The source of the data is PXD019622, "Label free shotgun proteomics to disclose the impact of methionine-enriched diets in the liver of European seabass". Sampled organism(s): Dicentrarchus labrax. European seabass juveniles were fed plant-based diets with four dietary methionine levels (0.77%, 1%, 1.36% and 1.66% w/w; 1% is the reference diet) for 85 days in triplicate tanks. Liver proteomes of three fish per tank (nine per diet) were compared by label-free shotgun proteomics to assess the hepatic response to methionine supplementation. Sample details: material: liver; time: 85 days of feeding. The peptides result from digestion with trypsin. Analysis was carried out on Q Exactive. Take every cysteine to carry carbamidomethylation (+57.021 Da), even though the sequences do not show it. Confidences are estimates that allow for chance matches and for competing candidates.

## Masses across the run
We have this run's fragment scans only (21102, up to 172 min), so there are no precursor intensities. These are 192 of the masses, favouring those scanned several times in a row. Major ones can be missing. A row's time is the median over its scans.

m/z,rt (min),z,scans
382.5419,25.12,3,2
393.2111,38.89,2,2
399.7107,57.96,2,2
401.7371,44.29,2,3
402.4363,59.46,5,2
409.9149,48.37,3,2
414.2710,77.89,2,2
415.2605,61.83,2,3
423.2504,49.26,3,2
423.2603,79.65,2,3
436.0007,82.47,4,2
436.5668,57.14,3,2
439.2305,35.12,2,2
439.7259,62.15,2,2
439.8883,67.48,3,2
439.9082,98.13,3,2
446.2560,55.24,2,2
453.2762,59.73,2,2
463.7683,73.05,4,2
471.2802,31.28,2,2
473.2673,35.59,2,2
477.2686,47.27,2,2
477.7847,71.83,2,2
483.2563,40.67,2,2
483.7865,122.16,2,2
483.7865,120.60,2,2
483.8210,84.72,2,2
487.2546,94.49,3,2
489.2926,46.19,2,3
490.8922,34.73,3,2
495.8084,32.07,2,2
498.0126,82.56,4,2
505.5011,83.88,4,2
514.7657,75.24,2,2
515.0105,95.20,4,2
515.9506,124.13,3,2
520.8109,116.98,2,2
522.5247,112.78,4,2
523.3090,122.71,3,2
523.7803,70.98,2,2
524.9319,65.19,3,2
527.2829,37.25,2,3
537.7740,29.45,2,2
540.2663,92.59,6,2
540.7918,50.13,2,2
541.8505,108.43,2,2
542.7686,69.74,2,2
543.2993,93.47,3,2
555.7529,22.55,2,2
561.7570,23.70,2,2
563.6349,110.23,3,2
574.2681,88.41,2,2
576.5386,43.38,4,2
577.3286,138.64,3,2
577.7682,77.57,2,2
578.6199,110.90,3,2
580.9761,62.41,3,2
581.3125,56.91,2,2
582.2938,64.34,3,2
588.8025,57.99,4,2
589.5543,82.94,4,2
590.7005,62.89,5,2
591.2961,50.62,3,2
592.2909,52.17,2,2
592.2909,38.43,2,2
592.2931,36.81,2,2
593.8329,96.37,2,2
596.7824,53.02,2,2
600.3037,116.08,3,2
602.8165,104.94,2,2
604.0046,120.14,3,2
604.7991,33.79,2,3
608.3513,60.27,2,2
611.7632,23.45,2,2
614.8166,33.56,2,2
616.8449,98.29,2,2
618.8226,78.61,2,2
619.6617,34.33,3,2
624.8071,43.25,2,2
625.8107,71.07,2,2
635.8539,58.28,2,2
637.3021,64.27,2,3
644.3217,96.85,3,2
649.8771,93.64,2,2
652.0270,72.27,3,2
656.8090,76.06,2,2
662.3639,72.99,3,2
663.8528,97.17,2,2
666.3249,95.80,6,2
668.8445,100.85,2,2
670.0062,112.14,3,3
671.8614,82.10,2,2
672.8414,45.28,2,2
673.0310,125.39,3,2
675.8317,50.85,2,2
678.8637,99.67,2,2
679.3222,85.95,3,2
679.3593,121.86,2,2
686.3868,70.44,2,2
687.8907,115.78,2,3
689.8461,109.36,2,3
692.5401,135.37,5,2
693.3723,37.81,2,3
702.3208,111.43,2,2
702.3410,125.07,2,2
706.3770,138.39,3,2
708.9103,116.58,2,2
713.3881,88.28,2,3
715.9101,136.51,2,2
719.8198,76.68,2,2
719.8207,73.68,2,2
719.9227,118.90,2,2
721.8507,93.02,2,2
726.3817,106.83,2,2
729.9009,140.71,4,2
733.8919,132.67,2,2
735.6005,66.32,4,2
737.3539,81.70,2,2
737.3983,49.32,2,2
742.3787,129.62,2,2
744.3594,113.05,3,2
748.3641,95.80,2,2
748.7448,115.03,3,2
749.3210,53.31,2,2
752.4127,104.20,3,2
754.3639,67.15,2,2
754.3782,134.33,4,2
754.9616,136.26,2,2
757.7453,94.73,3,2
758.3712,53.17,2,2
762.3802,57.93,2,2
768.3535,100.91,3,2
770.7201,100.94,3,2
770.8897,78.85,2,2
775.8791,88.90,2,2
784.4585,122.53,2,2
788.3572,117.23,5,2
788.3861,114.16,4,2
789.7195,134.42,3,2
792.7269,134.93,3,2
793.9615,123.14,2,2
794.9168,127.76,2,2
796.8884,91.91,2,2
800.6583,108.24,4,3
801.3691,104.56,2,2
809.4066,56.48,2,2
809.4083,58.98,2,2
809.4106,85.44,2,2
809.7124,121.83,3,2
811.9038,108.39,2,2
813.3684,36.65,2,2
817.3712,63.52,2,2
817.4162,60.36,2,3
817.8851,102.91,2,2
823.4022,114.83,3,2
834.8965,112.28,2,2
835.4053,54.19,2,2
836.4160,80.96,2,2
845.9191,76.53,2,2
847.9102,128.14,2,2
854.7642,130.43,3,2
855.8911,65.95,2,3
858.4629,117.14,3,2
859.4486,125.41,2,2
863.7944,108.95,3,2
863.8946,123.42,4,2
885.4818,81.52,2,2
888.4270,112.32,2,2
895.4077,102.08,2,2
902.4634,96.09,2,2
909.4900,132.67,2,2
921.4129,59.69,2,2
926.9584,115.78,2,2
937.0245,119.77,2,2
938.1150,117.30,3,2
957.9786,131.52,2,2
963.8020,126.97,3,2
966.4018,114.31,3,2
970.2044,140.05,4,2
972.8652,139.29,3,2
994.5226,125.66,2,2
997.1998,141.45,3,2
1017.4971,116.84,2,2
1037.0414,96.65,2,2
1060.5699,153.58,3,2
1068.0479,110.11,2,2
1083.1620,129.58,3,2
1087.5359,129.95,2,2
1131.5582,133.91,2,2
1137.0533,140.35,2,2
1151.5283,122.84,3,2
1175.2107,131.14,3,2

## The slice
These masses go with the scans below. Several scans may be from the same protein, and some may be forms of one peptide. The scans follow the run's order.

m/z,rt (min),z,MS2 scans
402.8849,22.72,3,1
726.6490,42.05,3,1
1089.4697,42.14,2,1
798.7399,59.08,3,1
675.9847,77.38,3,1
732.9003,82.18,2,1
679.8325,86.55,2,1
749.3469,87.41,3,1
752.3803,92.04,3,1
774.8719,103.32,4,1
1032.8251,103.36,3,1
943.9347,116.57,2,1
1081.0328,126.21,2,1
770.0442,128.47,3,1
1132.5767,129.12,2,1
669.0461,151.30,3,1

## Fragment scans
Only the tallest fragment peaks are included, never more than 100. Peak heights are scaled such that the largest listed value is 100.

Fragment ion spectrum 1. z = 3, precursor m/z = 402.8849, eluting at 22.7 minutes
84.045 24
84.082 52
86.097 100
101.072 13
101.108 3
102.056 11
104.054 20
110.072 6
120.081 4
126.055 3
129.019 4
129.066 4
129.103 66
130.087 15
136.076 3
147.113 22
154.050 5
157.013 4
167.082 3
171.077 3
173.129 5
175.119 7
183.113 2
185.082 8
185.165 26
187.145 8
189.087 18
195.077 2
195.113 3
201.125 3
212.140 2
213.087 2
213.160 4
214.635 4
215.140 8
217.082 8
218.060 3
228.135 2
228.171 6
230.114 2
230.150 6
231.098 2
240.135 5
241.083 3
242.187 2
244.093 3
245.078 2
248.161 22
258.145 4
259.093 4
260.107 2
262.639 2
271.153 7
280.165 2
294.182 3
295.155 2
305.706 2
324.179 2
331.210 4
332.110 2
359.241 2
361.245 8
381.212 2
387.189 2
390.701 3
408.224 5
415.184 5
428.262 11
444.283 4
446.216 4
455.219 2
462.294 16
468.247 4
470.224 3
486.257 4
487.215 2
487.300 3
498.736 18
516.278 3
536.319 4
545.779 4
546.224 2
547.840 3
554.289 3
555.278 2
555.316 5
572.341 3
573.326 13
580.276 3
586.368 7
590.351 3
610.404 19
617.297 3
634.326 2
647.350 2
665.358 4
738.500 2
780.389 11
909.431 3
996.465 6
Proposed sequence: VKEEMQTLTK
Reliability: 99%
Fragment assignments:
| m/z | ion |
|---|---|
| 84.045 | imm. E-18 |
| 84.082 | imm. K-17 |
| 86.097 | imm. L/I |
| 101.072 | imm. Q |
| 101.108 | imm. K |
| 102.056 | imm. E |
| 104.054 | imm. M |
| 129.103 | y1-18 |
| 130.087 | y1-17 |
| 147.113 | y1 |
| 228.171 | b2 |
| 230.150 | y2-18 |
| 248.161 | y2 |
| 361.245 | y3 |
| 387.189 | int KEE |
| 444.283 | y4-18 |
| 462.294 | y4 |
| 468.247 | b4-18 |
| 486.257 | b4 |
| 545.779 | y9-17^2 |
| 554.289 | y9^2 |
| 572.341 | y5-18 |
| 573.326 | y5-17 |
| 590.351 | y5 |
| 617.297 | b5 |

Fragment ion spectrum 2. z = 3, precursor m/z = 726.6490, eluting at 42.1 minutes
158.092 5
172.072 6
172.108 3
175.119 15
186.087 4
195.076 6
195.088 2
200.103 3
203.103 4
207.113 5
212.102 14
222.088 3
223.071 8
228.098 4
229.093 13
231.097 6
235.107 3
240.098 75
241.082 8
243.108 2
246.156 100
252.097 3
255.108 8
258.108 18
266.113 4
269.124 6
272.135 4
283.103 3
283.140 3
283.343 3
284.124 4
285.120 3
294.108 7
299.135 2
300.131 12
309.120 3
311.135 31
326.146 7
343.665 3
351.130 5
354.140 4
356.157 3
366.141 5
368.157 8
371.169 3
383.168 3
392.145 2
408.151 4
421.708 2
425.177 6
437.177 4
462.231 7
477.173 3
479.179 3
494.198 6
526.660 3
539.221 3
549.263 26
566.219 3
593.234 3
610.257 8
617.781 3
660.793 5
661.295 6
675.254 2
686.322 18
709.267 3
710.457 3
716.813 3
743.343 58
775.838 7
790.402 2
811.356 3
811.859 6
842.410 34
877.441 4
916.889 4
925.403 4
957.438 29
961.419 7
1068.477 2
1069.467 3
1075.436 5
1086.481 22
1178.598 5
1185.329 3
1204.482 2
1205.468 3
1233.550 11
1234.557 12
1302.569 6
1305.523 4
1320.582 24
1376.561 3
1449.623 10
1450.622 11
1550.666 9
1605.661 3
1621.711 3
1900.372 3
Proposed sequence: EQAGGNATESFEDVGHSTDAR
Reliability: 99%
Fragment assignments:
| m/z | ion |
|---|---|
| 158.092 | y1-17 |
| 172.072 | int GN |
| 172.108 | int QA-28 |
| 175.119 | y1 |
| 186.087 | int NA |
| 195.088 | int GH |
| 200.103 | int QA |
| 203.103 | int TE-28 |
| 207.113 | int SF-28 |
| 229.093 | int GGN |
| 231.097 | int TE |
| 235.107 | int SF |
| 240.098 | b2-18 |
| 241.082 | b2-17 |
| 243.108 | int GNA |
| 246.156 | y2 |
| 258.108 | b2 |
| 300.131 | int AGGN |
| 311.135 | b3-18 |
| 326.146 | int HST |
| 343.665 | y6^2 |
| 368.157 | b4-18 |
| 383.168 | int GHST |
| 392.145 | int FED |
| 421.708 | y8^2 |
| 425.177 | b5-18 |
| 462.231 | y4 |
| 479.179 | int SFED |
| 539.221 | b6-18 |
| 549.263 | y5 |
| 610.257 | b7-18 |
| 660.793 | y12^2 |
| 661.295 | y12^2 isotope |
| 686.322 | y6 |
| 743.343 | y7 |
| 775.838 | y14^2 |
| 811.356 | y15^2 |
| 842.410 | y8 |
| 916.889 | y18-17^2 |
| 925.403 | y18^2 |
| 957.438 | y9 |
| 1068.477 | y10-18 |
| 1075.436 | b11-17 |
| 1086.481 | y10 |
| 1204.482 | b12-17 |
| 1233.550 | y11 |
| 1234.557 | y11 isotope |
| 1302.569 | y12-18 |
| 1320.582 | y12 |
| 1449.623 | y13 |
| 1450.622 | y13 isotope |
| 1550.666 | y14 |
| 1621.711 | y15 |

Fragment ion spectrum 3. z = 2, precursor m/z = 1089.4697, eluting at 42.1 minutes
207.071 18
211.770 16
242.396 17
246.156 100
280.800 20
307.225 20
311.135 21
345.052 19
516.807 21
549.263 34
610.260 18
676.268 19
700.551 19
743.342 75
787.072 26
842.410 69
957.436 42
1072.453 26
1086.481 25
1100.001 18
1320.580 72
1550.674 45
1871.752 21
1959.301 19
The same neutral mass as scan 2, in a different charge state and at about the same time. Shared peaks include that scan's y2, y5, y7, y8, y9, y10, y12 and y14.
Proposed sequence: EQAGGNATESFEDVGHSTDAR
Reliability: 90%
Fragment assignments:
| m/z | ion |
|---|---|
| 246.156 | y2 |
| 311.135 | b3-18 |
| 549.263 | y5 |
| 610.260 | b7-18 |
| 743.342 | y7 |
| 842.410 | y8 |
| 957.436 | y9 |
| 1086.481 | y10 |
| 1320.580 | y12 |
| 1550.674 | y14 |

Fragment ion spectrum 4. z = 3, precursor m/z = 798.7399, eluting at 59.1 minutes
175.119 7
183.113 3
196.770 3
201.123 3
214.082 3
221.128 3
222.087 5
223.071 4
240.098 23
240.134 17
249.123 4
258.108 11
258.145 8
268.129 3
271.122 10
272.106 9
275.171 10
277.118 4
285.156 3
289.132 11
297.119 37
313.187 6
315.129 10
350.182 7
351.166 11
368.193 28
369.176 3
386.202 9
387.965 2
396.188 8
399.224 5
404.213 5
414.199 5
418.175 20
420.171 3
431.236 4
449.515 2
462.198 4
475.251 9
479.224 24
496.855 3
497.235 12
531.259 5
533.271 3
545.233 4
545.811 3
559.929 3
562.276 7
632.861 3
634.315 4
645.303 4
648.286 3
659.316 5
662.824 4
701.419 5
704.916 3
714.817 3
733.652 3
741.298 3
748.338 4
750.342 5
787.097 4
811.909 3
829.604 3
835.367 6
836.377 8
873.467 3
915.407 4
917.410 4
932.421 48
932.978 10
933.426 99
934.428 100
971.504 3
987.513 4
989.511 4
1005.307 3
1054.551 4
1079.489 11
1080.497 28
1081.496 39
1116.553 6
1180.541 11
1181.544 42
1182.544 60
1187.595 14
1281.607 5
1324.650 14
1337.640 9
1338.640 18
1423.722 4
Proposed sequence: CKEIGAIAQVHAENGDLIAEGAK
Reliability: 99%
Fragment assignments:
| m/z | ion |
|---|---|
| 201.123 | y2-17 |
| 258.145 | y3-17 |
| 271.122 | b2-18 |
| 272.106 | b2-17 |
| 275.171 | y3 |
| 289.132 | b2 |
| 386.202 | y4-18 |
| 404.213 | y4 |
| 418.175 | b3 |
| 475.251 | y5 |
| 531.259 | b4 |
| 659.316 | b6 |
| 662.824 | y13^2 |
| 701.419 | y7 |
| 811.909 | y16^2 |
| 873.467 | y9 |
| 971.504 | b9 |
| 987.513 | y10 |
| 1116.553 | y11 |
| 1187.595 | y12 |
| 1324.650 | y13 |
| 1423.722 | y14 |

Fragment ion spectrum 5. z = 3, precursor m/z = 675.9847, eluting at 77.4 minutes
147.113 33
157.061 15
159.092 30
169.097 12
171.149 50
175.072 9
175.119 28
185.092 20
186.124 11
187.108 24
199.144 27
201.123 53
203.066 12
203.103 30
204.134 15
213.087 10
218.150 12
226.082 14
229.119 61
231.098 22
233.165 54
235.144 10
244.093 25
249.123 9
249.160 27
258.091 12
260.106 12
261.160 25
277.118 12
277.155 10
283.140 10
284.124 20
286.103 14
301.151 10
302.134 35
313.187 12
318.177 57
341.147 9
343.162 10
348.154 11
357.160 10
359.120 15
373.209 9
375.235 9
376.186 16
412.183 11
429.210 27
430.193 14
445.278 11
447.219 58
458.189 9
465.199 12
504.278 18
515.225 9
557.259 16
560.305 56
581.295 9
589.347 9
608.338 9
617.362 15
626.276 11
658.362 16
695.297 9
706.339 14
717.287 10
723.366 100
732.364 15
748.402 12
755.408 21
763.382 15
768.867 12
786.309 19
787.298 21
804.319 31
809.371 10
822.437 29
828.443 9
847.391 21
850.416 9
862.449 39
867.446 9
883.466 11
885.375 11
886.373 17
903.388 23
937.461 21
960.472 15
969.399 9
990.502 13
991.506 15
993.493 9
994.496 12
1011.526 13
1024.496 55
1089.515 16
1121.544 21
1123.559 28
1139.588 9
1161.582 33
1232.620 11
Proposed sequence: VVNEDCSVVSDVYIENGK
Reliability: 99%
Fragment assignments:
| m/z | ion |
|---|---|
| 147.113 | y1 |
| 171.149 | a2 |
| 186.124 | y2-18 |
| 187.108 | y2-17 |
| 199.144 | b2 |
| 204.134 | y2 |
| 284.124 | int VSD-18 |
| 301.151 | y3-17 |
| 302.134 | int VSD |
| 313.187 | b3 |
| 318.177 | y3 |
| 343.162 | int VNE |
| 359.120 | int NED |
| 373.209 | int SVVS |
| 429.210 | y4-18 |
| 430.193 | y4-17 |
| 447.219 | y4 |
| 458.189 | int VNED |
| 465.199 | int SDVY |
| 557.259 | b5 |
| 560.305 | y5 |
| 706.339 | y6-17 |
| 717.287 | b6 |
| 723.366 | y6 |
| 786.309 | b7-18 |
| 787.298 | b7-17 |
| 804.319 | b7 |
| 822.437 | y7 |
| 885.375 | b8-18 |
| 903.388 | b8 |
| 937.461 | y8 |
| 1024.496 | y9 |
| 1123.559 | y10 |

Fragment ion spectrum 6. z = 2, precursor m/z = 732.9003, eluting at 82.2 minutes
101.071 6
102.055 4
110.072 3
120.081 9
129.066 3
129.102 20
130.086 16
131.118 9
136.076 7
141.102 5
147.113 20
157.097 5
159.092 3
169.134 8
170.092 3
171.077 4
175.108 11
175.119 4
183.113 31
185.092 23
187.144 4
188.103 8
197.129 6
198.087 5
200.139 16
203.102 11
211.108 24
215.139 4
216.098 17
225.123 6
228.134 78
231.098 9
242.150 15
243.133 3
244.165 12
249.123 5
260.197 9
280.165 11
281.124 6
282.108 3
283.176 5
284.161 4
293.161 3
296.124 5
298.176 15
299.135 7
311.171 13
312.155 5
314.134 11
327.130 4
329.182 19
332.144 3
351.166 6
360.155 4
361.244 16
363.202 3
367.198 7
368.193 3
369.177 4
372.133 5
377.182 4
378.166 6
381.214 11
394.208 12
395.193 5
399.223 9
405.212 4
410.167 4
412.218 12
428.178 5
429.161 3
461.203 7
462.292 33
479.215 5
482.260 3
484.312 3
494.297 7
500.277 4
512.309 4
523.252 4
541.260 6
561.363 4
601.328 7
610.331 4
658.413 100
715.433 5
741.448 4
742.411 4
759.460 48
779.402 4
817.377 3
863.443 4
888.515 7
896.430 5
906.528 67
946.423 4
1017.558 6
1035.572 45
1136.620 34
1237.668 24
Proposed sequence: LNTTEFTPVTTLK
Reliability: 99%
Fragment assignments:
| m/z | ion |
|---|---|
| 102.055 | imm. E |
| 120.081 | imm. F |
| 129.102 | y1-18 |
| 130.086 | y1-17 |
| 147.113 | y1 |
| 169.134 | int PV-28 |
| 175.108 | int TT-28 |
| 185.092 | int TT-18 |
| 187.144 | int TL-28 |
| 188.103 | int NT-28 |
| 197.129 | int PV |
| 198.087 | int NT-18 |
| 200.139 | a2 |
| 203.102 | int TT |
| 211.108 | b2-17 |
| 215.139 | int TL |
| 216.098 | int NT |
| 228.134 | b2 |
| 231.098 | int TE |
| 249.123 | int FT |
| 260.197 | y2 |
| 280.165 | int TPV-18 |
| 298.176 | int TPV |
| 311.171 | b3-18 |
| 312.155 | b3-17 |
| 314.134 | int TTE-18 |
| 329.182 | b3 |
| 332.144 | int TTE |
| 360.155 | int TEF-18 |
| 361.244 | y3 |
| 378.166 | int TEF |
| 399.223 | int TPVT |
| 412.218 | b4-18 |
| 462.292 | y4 |
| 479.215 | int TTEF |
| 512.309 | int PVTTL |
| 541.260 | b5-18 |
| 561.363 | y5 |
| 610.331 | y11-18^2 |
| 658.413 | y6 |
| 741.448 | y7-18 |
| 759.460 | y7 |
| 888.515 | y8-18 |
| 906.528 | y8 |
| 1017.558 | y9-18 |
| 1035.572 | y9 |
| 1136.620 | y10 |
| 1237.668 | y11 |

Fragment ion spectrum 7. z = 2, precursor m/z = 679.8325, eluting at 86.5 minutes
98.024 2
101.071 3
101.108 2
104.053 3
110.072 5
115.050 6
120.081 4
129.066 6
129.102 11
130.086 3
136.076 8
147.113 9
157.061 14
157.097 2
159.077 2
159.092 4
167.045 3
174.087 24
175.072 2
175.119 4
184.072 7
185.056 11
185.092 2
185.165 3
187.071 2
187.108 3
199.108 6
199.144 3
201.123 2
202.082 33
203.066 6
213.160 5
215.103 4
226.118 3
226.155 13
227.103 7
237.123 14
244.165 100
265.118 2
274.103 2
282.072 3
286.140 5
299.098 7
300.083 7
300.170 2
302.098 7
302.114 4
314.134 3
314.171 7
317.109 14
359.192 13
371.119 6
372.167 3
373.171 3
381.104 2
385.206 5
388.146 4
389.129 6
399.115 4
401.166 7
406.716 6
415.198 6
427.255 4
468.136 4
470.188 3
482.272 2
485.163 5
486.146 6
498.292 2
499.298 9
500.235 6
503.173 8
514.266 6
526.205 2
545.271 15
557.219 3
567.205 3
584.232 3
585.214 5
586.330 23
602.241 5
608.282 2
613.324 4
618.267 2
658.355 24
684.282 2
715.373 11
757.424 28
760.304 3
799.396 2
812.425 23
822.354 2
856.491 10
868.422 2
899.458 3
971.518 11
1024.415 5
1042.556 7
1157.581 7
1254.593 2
Proposed sequence: NSDADVVLWDPK
Reliability: 99%
Fragment assignments:
| m/z | ion |
|---|---|
| 101.108 | imm. K |
| 129.102 | y1-18 |
| 130.086 | y1-17 |
| 147.113 | y1 |
| 159.077 | int DA-28 |
| 159.092 | imm. W |
| 174.087 | a2 |
| 175.072 | int SD-28 |
| 184.072 | b2-18 |
| 185.056 | b2-17 |
| 185.165 | int VL-28 |
| 187.071 | int DA |
| 187.108 | int DV-28 |
| 199.144 | int VV |
| 202.082 | b2 |
| 203.066 | int SD |
| 213.160 | int VL |
| 215.103 | int DV |
| 226.155 | y2-18 |
| 244.165 | y2 |
| 274.103 | int SDA |
| 286.140 | int ADV |
| 299.098 | b3-18 |
| 300.083 | b3-17 |
| 300.170 | int LW |
| 302.098 | int DAD |
| 302.114 | int WD |
| 314.171 | int DVV |
| 317.109 | b3 |
| 359.192 | y3 |
| 371.119 | b4-17 |
| 385.206 | int ADVV |
| 388.146 | b4 |
| 389.129 | int SDAD |
| 401.166 | int DADV |
| 415.198 | int LWD |
| 427.255 | int DVVL |
| 485.163 | b5-18 |
| 486.146 | b5-17 |
| 503.173 | b5 |
| 514.266 | int VLWD |
| 545.271 | y4 |
| 584.232 | b6-18 |
| 585.214 | b6-17 |
| 602.241 | b6 |
| 658.355 | y5 |
| 684.282 | b7-17 |
| 757.424 | y6 |
| 856.491 | y7 |
| 971.518 | y8 |
| 1042.556 | y9 |
| 1157.581 | y10 |
Probably mixed in: TYFSHWSDLSPESPQVR, charge 3, m/z 679.32; its peaks: y1 175.119, b2 265.118, y4 499.298, y5 586.330, y6 715.373, y7 812.425, b6 822.354, y8 899.458, b8 1024.415

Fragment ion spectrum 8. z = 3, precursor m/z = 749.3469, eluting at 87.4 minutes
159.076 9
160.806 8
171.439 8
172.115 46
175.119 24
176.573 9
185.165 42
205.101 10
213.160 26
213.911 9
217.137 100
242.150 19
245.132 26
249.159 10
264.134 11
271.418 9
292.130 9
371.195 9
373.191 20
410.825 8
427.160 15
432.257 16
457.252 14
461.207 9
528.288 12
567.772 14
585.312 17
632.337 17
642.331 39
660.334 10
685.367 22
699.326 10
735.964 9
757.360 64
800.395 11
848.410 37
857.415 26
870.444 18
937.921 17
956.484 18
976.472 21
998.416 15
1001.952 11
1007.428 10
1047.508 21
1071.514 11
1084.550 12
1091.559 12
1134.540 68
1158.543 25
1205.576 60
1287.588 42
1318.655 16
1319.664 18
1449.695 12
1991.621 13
Proposed sequence: MIQYCTMLASAQSEAEKER
Reliability: 99%
Fragment assignments:
| m/z | ion |
|---|---|
| 175.119 | y1 |
| 217.137 | a2 |
| 245.132 | b2 |
| 373.191 | b3 |
| 432.257 | y3 |
| 567.772 | y10^2 |
| 632.337 | y5 |
| 848.410 | y7 |
| 976.472 | y8 |
| 1047.508 | y9 |
| 1134.540 | y10 |
| 1205.576 | y11 |
| 1318.655 | y12 |
| 1319.664 | y12 isotope |
| 1449.695 | y13 |

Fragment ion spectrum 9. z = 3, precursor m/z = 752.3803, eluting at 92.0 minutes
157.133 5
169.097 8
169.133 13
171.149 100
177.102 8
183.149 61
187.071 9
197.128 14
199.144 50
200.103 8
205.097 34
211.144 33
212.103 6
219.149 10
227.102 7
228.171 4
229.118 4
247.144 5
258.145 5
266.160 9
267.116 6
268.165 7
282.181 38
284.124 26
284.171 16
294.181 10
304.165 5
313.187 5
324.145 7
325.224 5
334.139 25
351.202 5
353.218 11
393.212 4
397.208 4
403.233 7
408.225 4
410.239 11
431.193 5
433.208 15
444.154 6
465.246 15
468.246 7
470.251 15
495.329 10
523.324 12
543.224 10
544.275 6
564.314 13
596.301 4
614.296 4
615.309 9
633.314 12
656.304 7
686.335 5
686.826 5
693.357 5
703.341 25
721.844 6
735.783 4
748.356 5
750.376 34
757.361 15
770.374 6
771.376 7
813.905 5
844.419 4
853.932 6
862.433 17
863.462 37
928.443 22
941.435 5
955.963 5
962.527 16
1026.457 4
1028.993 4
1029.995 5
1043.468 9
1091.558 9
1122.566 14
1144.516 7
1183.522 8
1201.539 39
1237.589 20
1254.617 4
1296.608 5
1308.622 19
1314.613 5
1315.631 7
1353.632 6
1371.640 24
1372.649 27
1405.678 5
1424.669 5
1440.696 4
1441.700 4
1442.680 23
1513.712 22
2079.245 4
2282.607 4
Proposed sequence: VVFGEPIAAGLGTDGTHYWHK
Reliability: 99%
Fragment assignments:
| m/z | ion |
|---|---|
| 171.149 | a2 |
| 199.144 | b2 |
| 200.103 | int AAG |
| 266.160 | y2-18 |
| 282.181 | int PIA |
| 284.124 | int GEP |
| 284.171 | y2 |
| 304.165 | int VFG |
| 313.187 | int IAAG |
| 334.139 | int FGE |
| 353.218 | int PIAA |
| 397.208 | int GEPI |
| 403.233 | b4 |
| 410.239 | int PIAAG |
| 431.193 | int FGEP |
| 433.208 | int VFGE |
| 470.251 | y3 |
| 523.324 | int PIAAGL |
| 633.314 | y4 |
| 686.335 | y19^3 |
| 721.844 | y13^2 |
| 748.356 | y14-18^2 |
| 757.361 | y14^2 |
| 770.374 | y5 |
| 813.905 | y15^2 |
| 862.433 | y16^2 |
| 928.443 | y7 |
| 1028.993 | y19^2 |
| 1043.468 | y8 |
| 1144.516 | y9 |
| 1183.522 | y10-18 |
| 1201.539 | y10 |
| 1296.608 | y11-18 |
| 1314.613 | y11 |
| 1353.632 | y12-18 |
| 1371.640 | y12 |
| 1372.649 | y12 isotope |
| 1424.669 | y13-18 |
| 1442.680 | y13 |
| 1513.712 | y14 |

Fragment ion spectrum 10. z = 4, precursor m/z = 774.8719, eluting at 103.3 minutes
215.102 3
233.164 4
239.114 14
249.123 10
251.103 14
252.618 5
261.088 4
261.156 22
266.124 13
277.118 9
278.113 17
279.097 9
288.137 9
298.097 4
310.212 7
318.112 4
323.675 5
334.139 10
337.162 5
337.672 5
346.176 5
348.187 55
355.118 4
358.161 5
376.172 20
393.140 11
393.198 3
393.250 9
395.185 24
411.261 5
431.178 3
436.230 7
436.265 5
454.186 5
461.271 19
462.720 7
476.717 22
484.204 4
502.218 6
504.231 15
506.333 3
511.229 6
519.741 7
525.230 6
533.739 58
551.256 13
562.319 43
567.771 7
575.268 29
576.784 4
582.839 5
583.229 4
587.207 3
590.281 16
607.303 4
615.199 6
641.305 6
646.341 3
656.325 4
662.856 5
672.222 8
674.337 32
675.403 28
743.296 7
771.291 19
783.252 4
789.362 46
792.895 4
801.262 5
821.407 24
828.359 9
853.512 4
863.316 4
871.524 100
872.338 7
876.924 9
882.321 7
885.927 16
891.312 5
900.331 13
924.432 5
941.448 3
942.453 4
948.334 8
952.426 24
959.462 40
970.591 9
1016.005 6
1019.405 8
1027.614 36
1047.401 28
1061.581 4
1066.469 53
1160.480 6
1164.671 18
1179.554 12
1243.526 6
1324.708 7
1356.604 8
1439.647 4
Proposed sequence: THHQAVDYNIFEGMECHGVPVITISGGK
Reliability: 99%
Fragment assignments:
| m/z | ion |
|---|---|
| 215.102 | int VD |
| 239.114 | b2 |
| 249.123 | int FE-28 |
| 251.103 | int DY-28 |
| 252.618 | b4^2 |
| 261.088 | int ME |
| 261.156 | y3 |
| 266.124 | int HQ |
| 277.118 | int FE |
| 278.113 | int YN |
| 279.097 | int DY |
| 288.137 | b5^2 |
| 298.097 | int CH |
| 310.212 | int PVI |
| 318.112 | int EGM |
| 334.139 | int FEG |
| 337.162 | int HQA |
| 337.672 | b6^2 |
| 348.187 | y4 |
| 355.118 | int CHG |
| 358.161 | b3-18 |
| 376.172 | b3 |
| 393.140 | int DYN |
| 395.185 | b7^2 |
| 411.261 | int PVIT |
| 436.230 | int HQAV |
| 436.265 | y9^2 |
| 454.186 | int CHGV |
| 461.271 | y5 |
| 476.717 | b8^2 |
| 504.231 | b4 |
| 525.230 | b9-17^2 |
| 533.739 | b9^2 |
| 562.319 | y6 |
| 575.268 | b5 |
| 582.839 | y12^2 |
| 590.281 | b10^2 |
| 646.341 | a6 |
| 656.325 | b6-18 |
| 662.856 | y13^2 |
| 674.337 | b6 |
| 675.403 | y7 |
| 789.362 | b7 |
| 792.895 | y15^2 |
| 821.407 | y16^2 |
| 853.512 | y9-18 |
| 871.524 | y9 |
| 876.924 | y17-18^2 |
| 885.927 | y17^2 |
| 924.432 | a8 |
| 952.426 | b8 |
| 959.462 | y18^2 |
| 970.591 | y10 |
| 1016.005 | y19^2 |
| 1027.614 | y11 |
| 1066.469 | b9 |
| 1164.671 | y12 |
| 1179.554 | b10 |
| 1324.708 | y13 |

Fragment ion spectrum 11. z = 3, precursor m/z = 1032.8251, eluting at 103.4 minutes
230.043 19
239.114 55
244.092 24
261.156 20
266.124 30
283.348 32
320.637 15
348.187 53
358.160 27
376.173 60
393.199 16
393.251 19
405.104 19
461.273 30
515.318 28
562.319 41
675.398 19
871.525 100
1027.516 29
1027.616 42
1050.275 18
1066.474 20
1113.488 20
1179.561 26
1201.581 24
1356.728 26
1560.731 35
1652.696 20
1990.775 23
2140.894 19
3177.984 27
The same neutral mass as scan 10, in a different charge state and at about the same time. Shared peaks include that scan's b10, y3, y4, y5, y6, y7, y9 and y11.
Proposed sequence: THHQAVDYNIFEGMECHGVPVITISGGK
Reliability: 90%
Fragment assignments:
| m/z | ion |
|---|---|
| 239.114 | b2 |
| 261.156 | y3 |
| 266.124 | int HQ |
| 348.187 | y4 |
| 358.160 | b3-18 |
| 376.173 | b3 |
| 461.273 | y5 |
| 562.319 | y6 |
| 675.398 | y7 |
| 871.525 | y9 |
| 1027.616 | y11 |
| 1066.474 | b9 |
| 1113.488 | b19^2 |
| 1179.561 | b10 |

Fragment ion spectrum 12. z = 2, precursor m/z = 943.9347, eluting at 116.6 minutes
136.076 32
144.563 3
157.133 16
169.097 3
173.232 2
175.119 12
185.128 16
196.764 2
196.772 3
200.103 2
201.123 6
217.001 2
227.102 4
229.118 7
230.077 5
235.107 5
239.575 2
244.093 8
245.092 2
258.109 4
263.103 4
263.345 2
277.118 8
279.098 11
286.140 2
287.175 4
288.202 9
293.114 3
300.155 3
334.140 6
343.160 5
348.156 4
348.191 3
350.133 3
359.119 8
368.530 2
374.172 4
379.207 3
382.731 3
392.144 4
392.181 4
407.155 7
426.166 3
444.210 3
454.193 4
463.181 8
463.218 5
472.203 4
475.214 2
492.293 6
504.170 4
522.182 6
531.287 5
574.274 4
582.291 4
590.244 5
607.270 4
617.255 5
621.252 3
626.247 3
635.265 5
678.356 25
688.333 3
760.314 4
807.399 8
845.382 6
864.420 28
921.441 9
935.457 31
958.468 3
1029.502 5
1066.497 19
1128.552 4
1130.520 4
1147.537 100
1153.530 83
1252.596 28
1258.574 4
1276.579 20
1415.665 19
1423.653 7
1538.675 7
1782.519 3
Proposed sequence: LDGGEYVSMAGEFNELR
Reliability: 99%
Fragment assignments:
| m/z | ion |
|---|---|
| 136.076 | imm. Y |
| 175.119 | y1 |
| 201.123 | a2 |
| 229.118 | b2 |
| 230.077 | int DGG |
| 244.093 | int NE |
| 258.109 | int AGE |
| 277.118 | int EF |
| 286.140 | b3 |
| 288.202 | y2 |
| 293.114 | int EY |
| 334.140 | int GEF |
| 343.160 | b4 |
| 350.133 | int GEY |
| 359.119 | int DGGE |
| 374.172 | int EYV-18 |
| 392.181 | int EYV |
| 407.155 | int GGEY |
| 444.210 | a5 |
| 454.193 | b5-18 |
| 472.203 | b5 |
| 531.287 | y4 |
| 607.270 | a6 |
| 617.255 | b6-18 |
| 635.265 | b6 |
| 678.356 | y5 |
| 807.399 | y6 |
| 864.420 | y7 |
| 935.457 | y8 |
| 1066.497 | y9 |
| 1153.530 | y10 |
| 1252.596 | y11 |
| 1415.665 | y12 |

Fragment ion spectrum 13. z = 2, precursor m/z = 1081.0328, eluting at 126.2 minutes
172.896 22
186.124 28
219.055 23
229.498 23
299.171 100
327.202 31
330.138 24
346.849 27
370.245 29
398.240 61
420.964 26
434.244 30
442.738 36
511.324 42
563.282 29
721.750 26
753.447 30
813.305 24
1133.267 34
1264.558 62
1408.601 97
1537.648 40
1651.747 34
Proposed sequence: AINVLLEGSPDTDSWEMVGK
Reliability: 90%
Fragment assignments:
| m/z | ion |
|---|---|
| 186.124 | y2-18 |
| 299.171 | b3 |
| 327.202 | int INV |
| 370.245 | a4 |
| 398.240 | b4 |
| 434.244 | y4 |
| 511.324 | b5 |
| 563.282 | y5 |
| 753.447 | b7 |
| 1264.558 | y11 |
| 1408.601 | y13 |
| 1537.648 | y14 |

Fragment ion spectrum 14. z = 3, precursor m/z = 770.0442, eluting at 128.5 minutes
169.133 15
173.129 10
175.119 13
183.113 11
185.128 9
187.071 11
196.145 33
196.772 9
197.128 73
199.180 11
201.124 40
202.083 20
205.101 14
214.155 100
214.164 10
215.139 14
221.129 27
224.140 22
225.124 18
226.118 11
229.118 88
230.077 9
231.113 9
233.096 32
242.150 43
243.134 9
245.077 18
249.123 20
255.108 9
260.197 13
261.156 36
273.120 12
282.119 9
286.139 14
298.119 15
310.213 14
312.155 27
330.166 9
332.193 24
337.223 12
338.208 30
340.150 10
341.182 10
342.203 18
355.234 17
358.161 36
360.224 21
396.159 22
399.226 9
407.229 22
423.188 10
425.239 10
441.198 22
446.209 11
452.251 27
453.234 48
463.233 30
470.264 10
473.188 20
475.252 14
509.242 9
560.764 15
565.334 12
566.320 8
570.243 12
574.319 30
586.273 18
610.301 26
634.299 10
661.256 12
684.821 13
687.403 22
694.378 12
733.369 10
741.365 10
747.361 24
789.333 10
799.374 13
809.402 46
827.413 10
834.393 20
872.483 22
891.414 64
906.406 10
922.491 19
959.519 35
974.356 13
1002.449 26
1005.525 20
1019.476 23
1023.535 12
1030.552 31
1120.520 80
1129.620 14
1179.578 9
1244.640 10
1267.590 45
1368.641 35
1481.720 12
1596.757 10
Proposed sequence: QLLDLEDLTFTQGSHFMANK
Reliability: 99%
Fragment assignments:
| m/z | ion |
|---|---|
| 197.128 | int LT-18 |
| 201.124 | int LD-28 |
| 214.155 | a2 |
| 215.139 | int LT |
| 221.129 | int TF-28 |
| 224.140 | b2-18 |
| 225.124 | b2-17 |
| 229.118 | int LD |
| 231.113 | int TF-18 |
| 242.150 | b2 |
| 243.134 | int LE |
| 245.077 | int ED |
| 249.123 | int TF |
| 255.108 | int QGS-18 |
| 261.156 | y2 |
| 273.120 | int QGS |
| 282.119 | int GSH |
| 312.155 | int DLT-18 |
| 330.166 | int DLT |
| 332.193 | y3 |
| 337.223 | b3-18 |
| 338.208 | b3-17 |
| 340.150 | int DLE-18 |
| 342.203 | int LLD |
| 355.234 | b3 |
| 358.161 | int DLE |
| 446.209 | y8^2 |
| 452.251 | b4-18 |
| 453.234 | b4-17 |
| 463.233 | y4 |
| 470.264 | b4 |
| 473.188 | int DLED |
| 560.764 | y10^2 |
| 565.334 | b5-18 |
| 566.320 | b5-17 |
| 610.301 | y5 |
| 634.299 | y11^2 |
| 684.821 | y12^2 |
| 694.378 | b6-18 |
| 741.365 | y13^2 |
| 747.361 | y6 |
| 809.402 | b7-18 |
| 827.413 | b7 |
| 834.393 | y7 |
| 891.414 | y8 |
| 922.491 | b8-18 |
| 1002.449 | y9-17 |
| 1019.476 | y9 |
| 1023.535 | b9-18 |
| 1120.520 | y10 |
| 1267.590 | y11 |
| 1368.641 | y12 |
| 1481.720 | y13 |
| 1596.757 | y14 |

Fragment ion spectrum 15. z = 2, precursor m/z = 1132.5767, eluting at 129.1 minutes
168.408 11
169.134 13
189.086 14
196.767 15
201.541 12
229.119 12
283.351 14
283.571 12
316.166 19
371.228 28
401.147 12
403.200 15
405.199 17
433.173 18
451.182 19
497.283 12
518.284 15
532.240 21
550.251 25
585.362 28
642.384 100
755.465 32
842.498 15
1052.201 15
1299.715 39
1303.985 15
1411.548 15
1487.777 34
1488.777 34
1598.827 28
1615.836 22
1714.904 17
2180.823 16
Proposed sequence: VSFSEVQGMTELNSIGPVEIK
Reliability: 90%
Fragment assignments:
| m/z | ion |
|---|---|
| 229.119 | int EV |
| 316.166 | b3-18 |
| 371.228 | y3-18 |
| 403.200 | b4-18 |
| 451.182 | int SFSE |
| 532.240 | b5-18 |
| 550.251 | b5 |
| 585.362 | y5 |
| 642.384 | y6 |
| 755.465 | y7 |
| 842.498 | y8 |
| 1299.715 | y12 |
| 1487.777 | y14 |
| 1488.777 | y14 isotope |
| 1615.836 | y15 |
| 1714.904 | y16 |

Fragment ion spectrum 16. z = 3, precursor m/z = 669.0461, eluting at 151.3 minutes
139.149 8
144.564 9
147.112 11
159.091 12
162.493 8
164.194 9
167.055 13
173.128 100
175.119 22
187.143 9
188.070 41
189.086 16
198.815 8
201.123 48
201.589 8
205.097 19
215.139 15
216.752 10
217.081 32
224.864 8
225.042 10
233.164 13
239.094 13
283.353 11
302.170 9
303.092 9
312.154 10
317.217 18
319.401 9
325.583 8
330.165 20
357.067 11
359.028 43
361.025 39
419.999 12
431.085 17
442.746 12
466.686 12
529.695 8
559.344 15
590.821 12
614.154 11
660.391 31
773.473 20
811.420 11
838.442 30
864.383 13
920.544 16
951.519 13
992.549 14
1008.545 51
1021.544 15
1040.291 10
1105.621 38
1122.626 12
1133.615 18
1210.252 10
Proposed sequence: SITDIVLNGTAFITLELGK
Reliability: 90%
Fragment assignments:
| m/z | ion |
|---|---|
| 147.112 | y1 |
| 173.128 | a2 |
| 201.123 | b2 |
| 302.170 | b3 |
| 312.154 | int ITD-18 |
| 317.217 | y3 |
| 330.165 | int ITD |
| 559.344 | y5 |
| 660.391 | y6 |
| 773.473 | y7 |
| 920.544 | y8 |

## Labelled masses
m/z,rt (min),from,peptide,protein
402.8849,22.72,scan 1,VKEEMQTLTK,Dihydropyrimidinase (A0A8C4F8V0)
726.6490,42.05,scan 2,EQAGGNATESFEDVGHSTDAR,cyb5a
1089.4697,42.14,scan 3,EQAGGNATESFEDVGHSTDAR,cyb5a
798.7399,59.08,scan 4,CKEIGAIAQVHAENGDLIAEGAK,Dihydropyrimidinase (A0A8C4F8V0)
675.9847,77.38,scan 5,VVNEDCSVVSDVYIENGK,Dihydropyrimidinase (A0A8C4F8V0)
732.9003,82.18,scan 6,LNTTEFTPVTTLK,cyb5a
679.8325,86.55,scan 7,NSDADVVLWDPK,Dihydropyrimidinase (A0A8C4F8V0)
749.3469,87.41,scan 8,MIQYCTMLASAQSEAEKER,snrnp200
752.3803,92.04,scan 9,VVFGEPIAAGLGTDGTHYWHK,Dihydropyrimidinase (A0A8C4F8V0)
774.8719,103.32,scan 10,THHQAVDYNIFEGMECHGVPVITISGGK,Dihydropyrimidinase (A0A8C4F8V0)
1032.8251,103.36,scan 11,THHQAVDYNIFEGMECHGVPVITISGGK,Dihydropyrimidinase (A0A8C4F8V0)
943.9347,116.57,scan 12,LDGGEYVSMAGEFNELR,decr1
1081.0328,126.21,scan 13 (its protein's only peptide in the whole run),AINVLLEGSPDTDSWEMVGK,ubap2l (rests on one peptide)
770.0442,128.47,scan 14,QLLDLEDLTFTQGSHFMANK,snrnp200
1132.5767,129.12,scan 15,VSFSEVQGMTELNSIGPVEIK,uba7
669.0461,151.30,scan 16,SITDIVLNGTAFITLELGK,decr1

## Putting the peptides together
- Scans 1, 4, 5, 7, 9, 10 and 11: 6 peptides of Dihydropyrimidinase (A0A8C4F8V0). These scans cover residues 14-31, 138-147, 178-200, 263-283, 394-405 and 414-441 of its 528 residues.
- Scans 2, 3 and 6: 2 peptides of Cytochrome b5 (cyb5a, A0A8C4NQ54). These scans cover residues 55-75 and 94-106 of its 137 residues.
- Scans 8 and 14: 2 peptides of U5 small nuclear ribonucleoprotein 200 kDa helicase (snrnp200, A0A8C4EB94). These scans cover residues 327-345 and 405-424 of its 2137 residues.
- Scans 12 and 16: 2 peptides of 2,4-dienoyl-CoA reductase [(3E)-enoyl-CoA-producing], mitochondrial (decr1, A0A8P4KTI0). These scans cover residues 176-194 and 312-328 of its 348 residues.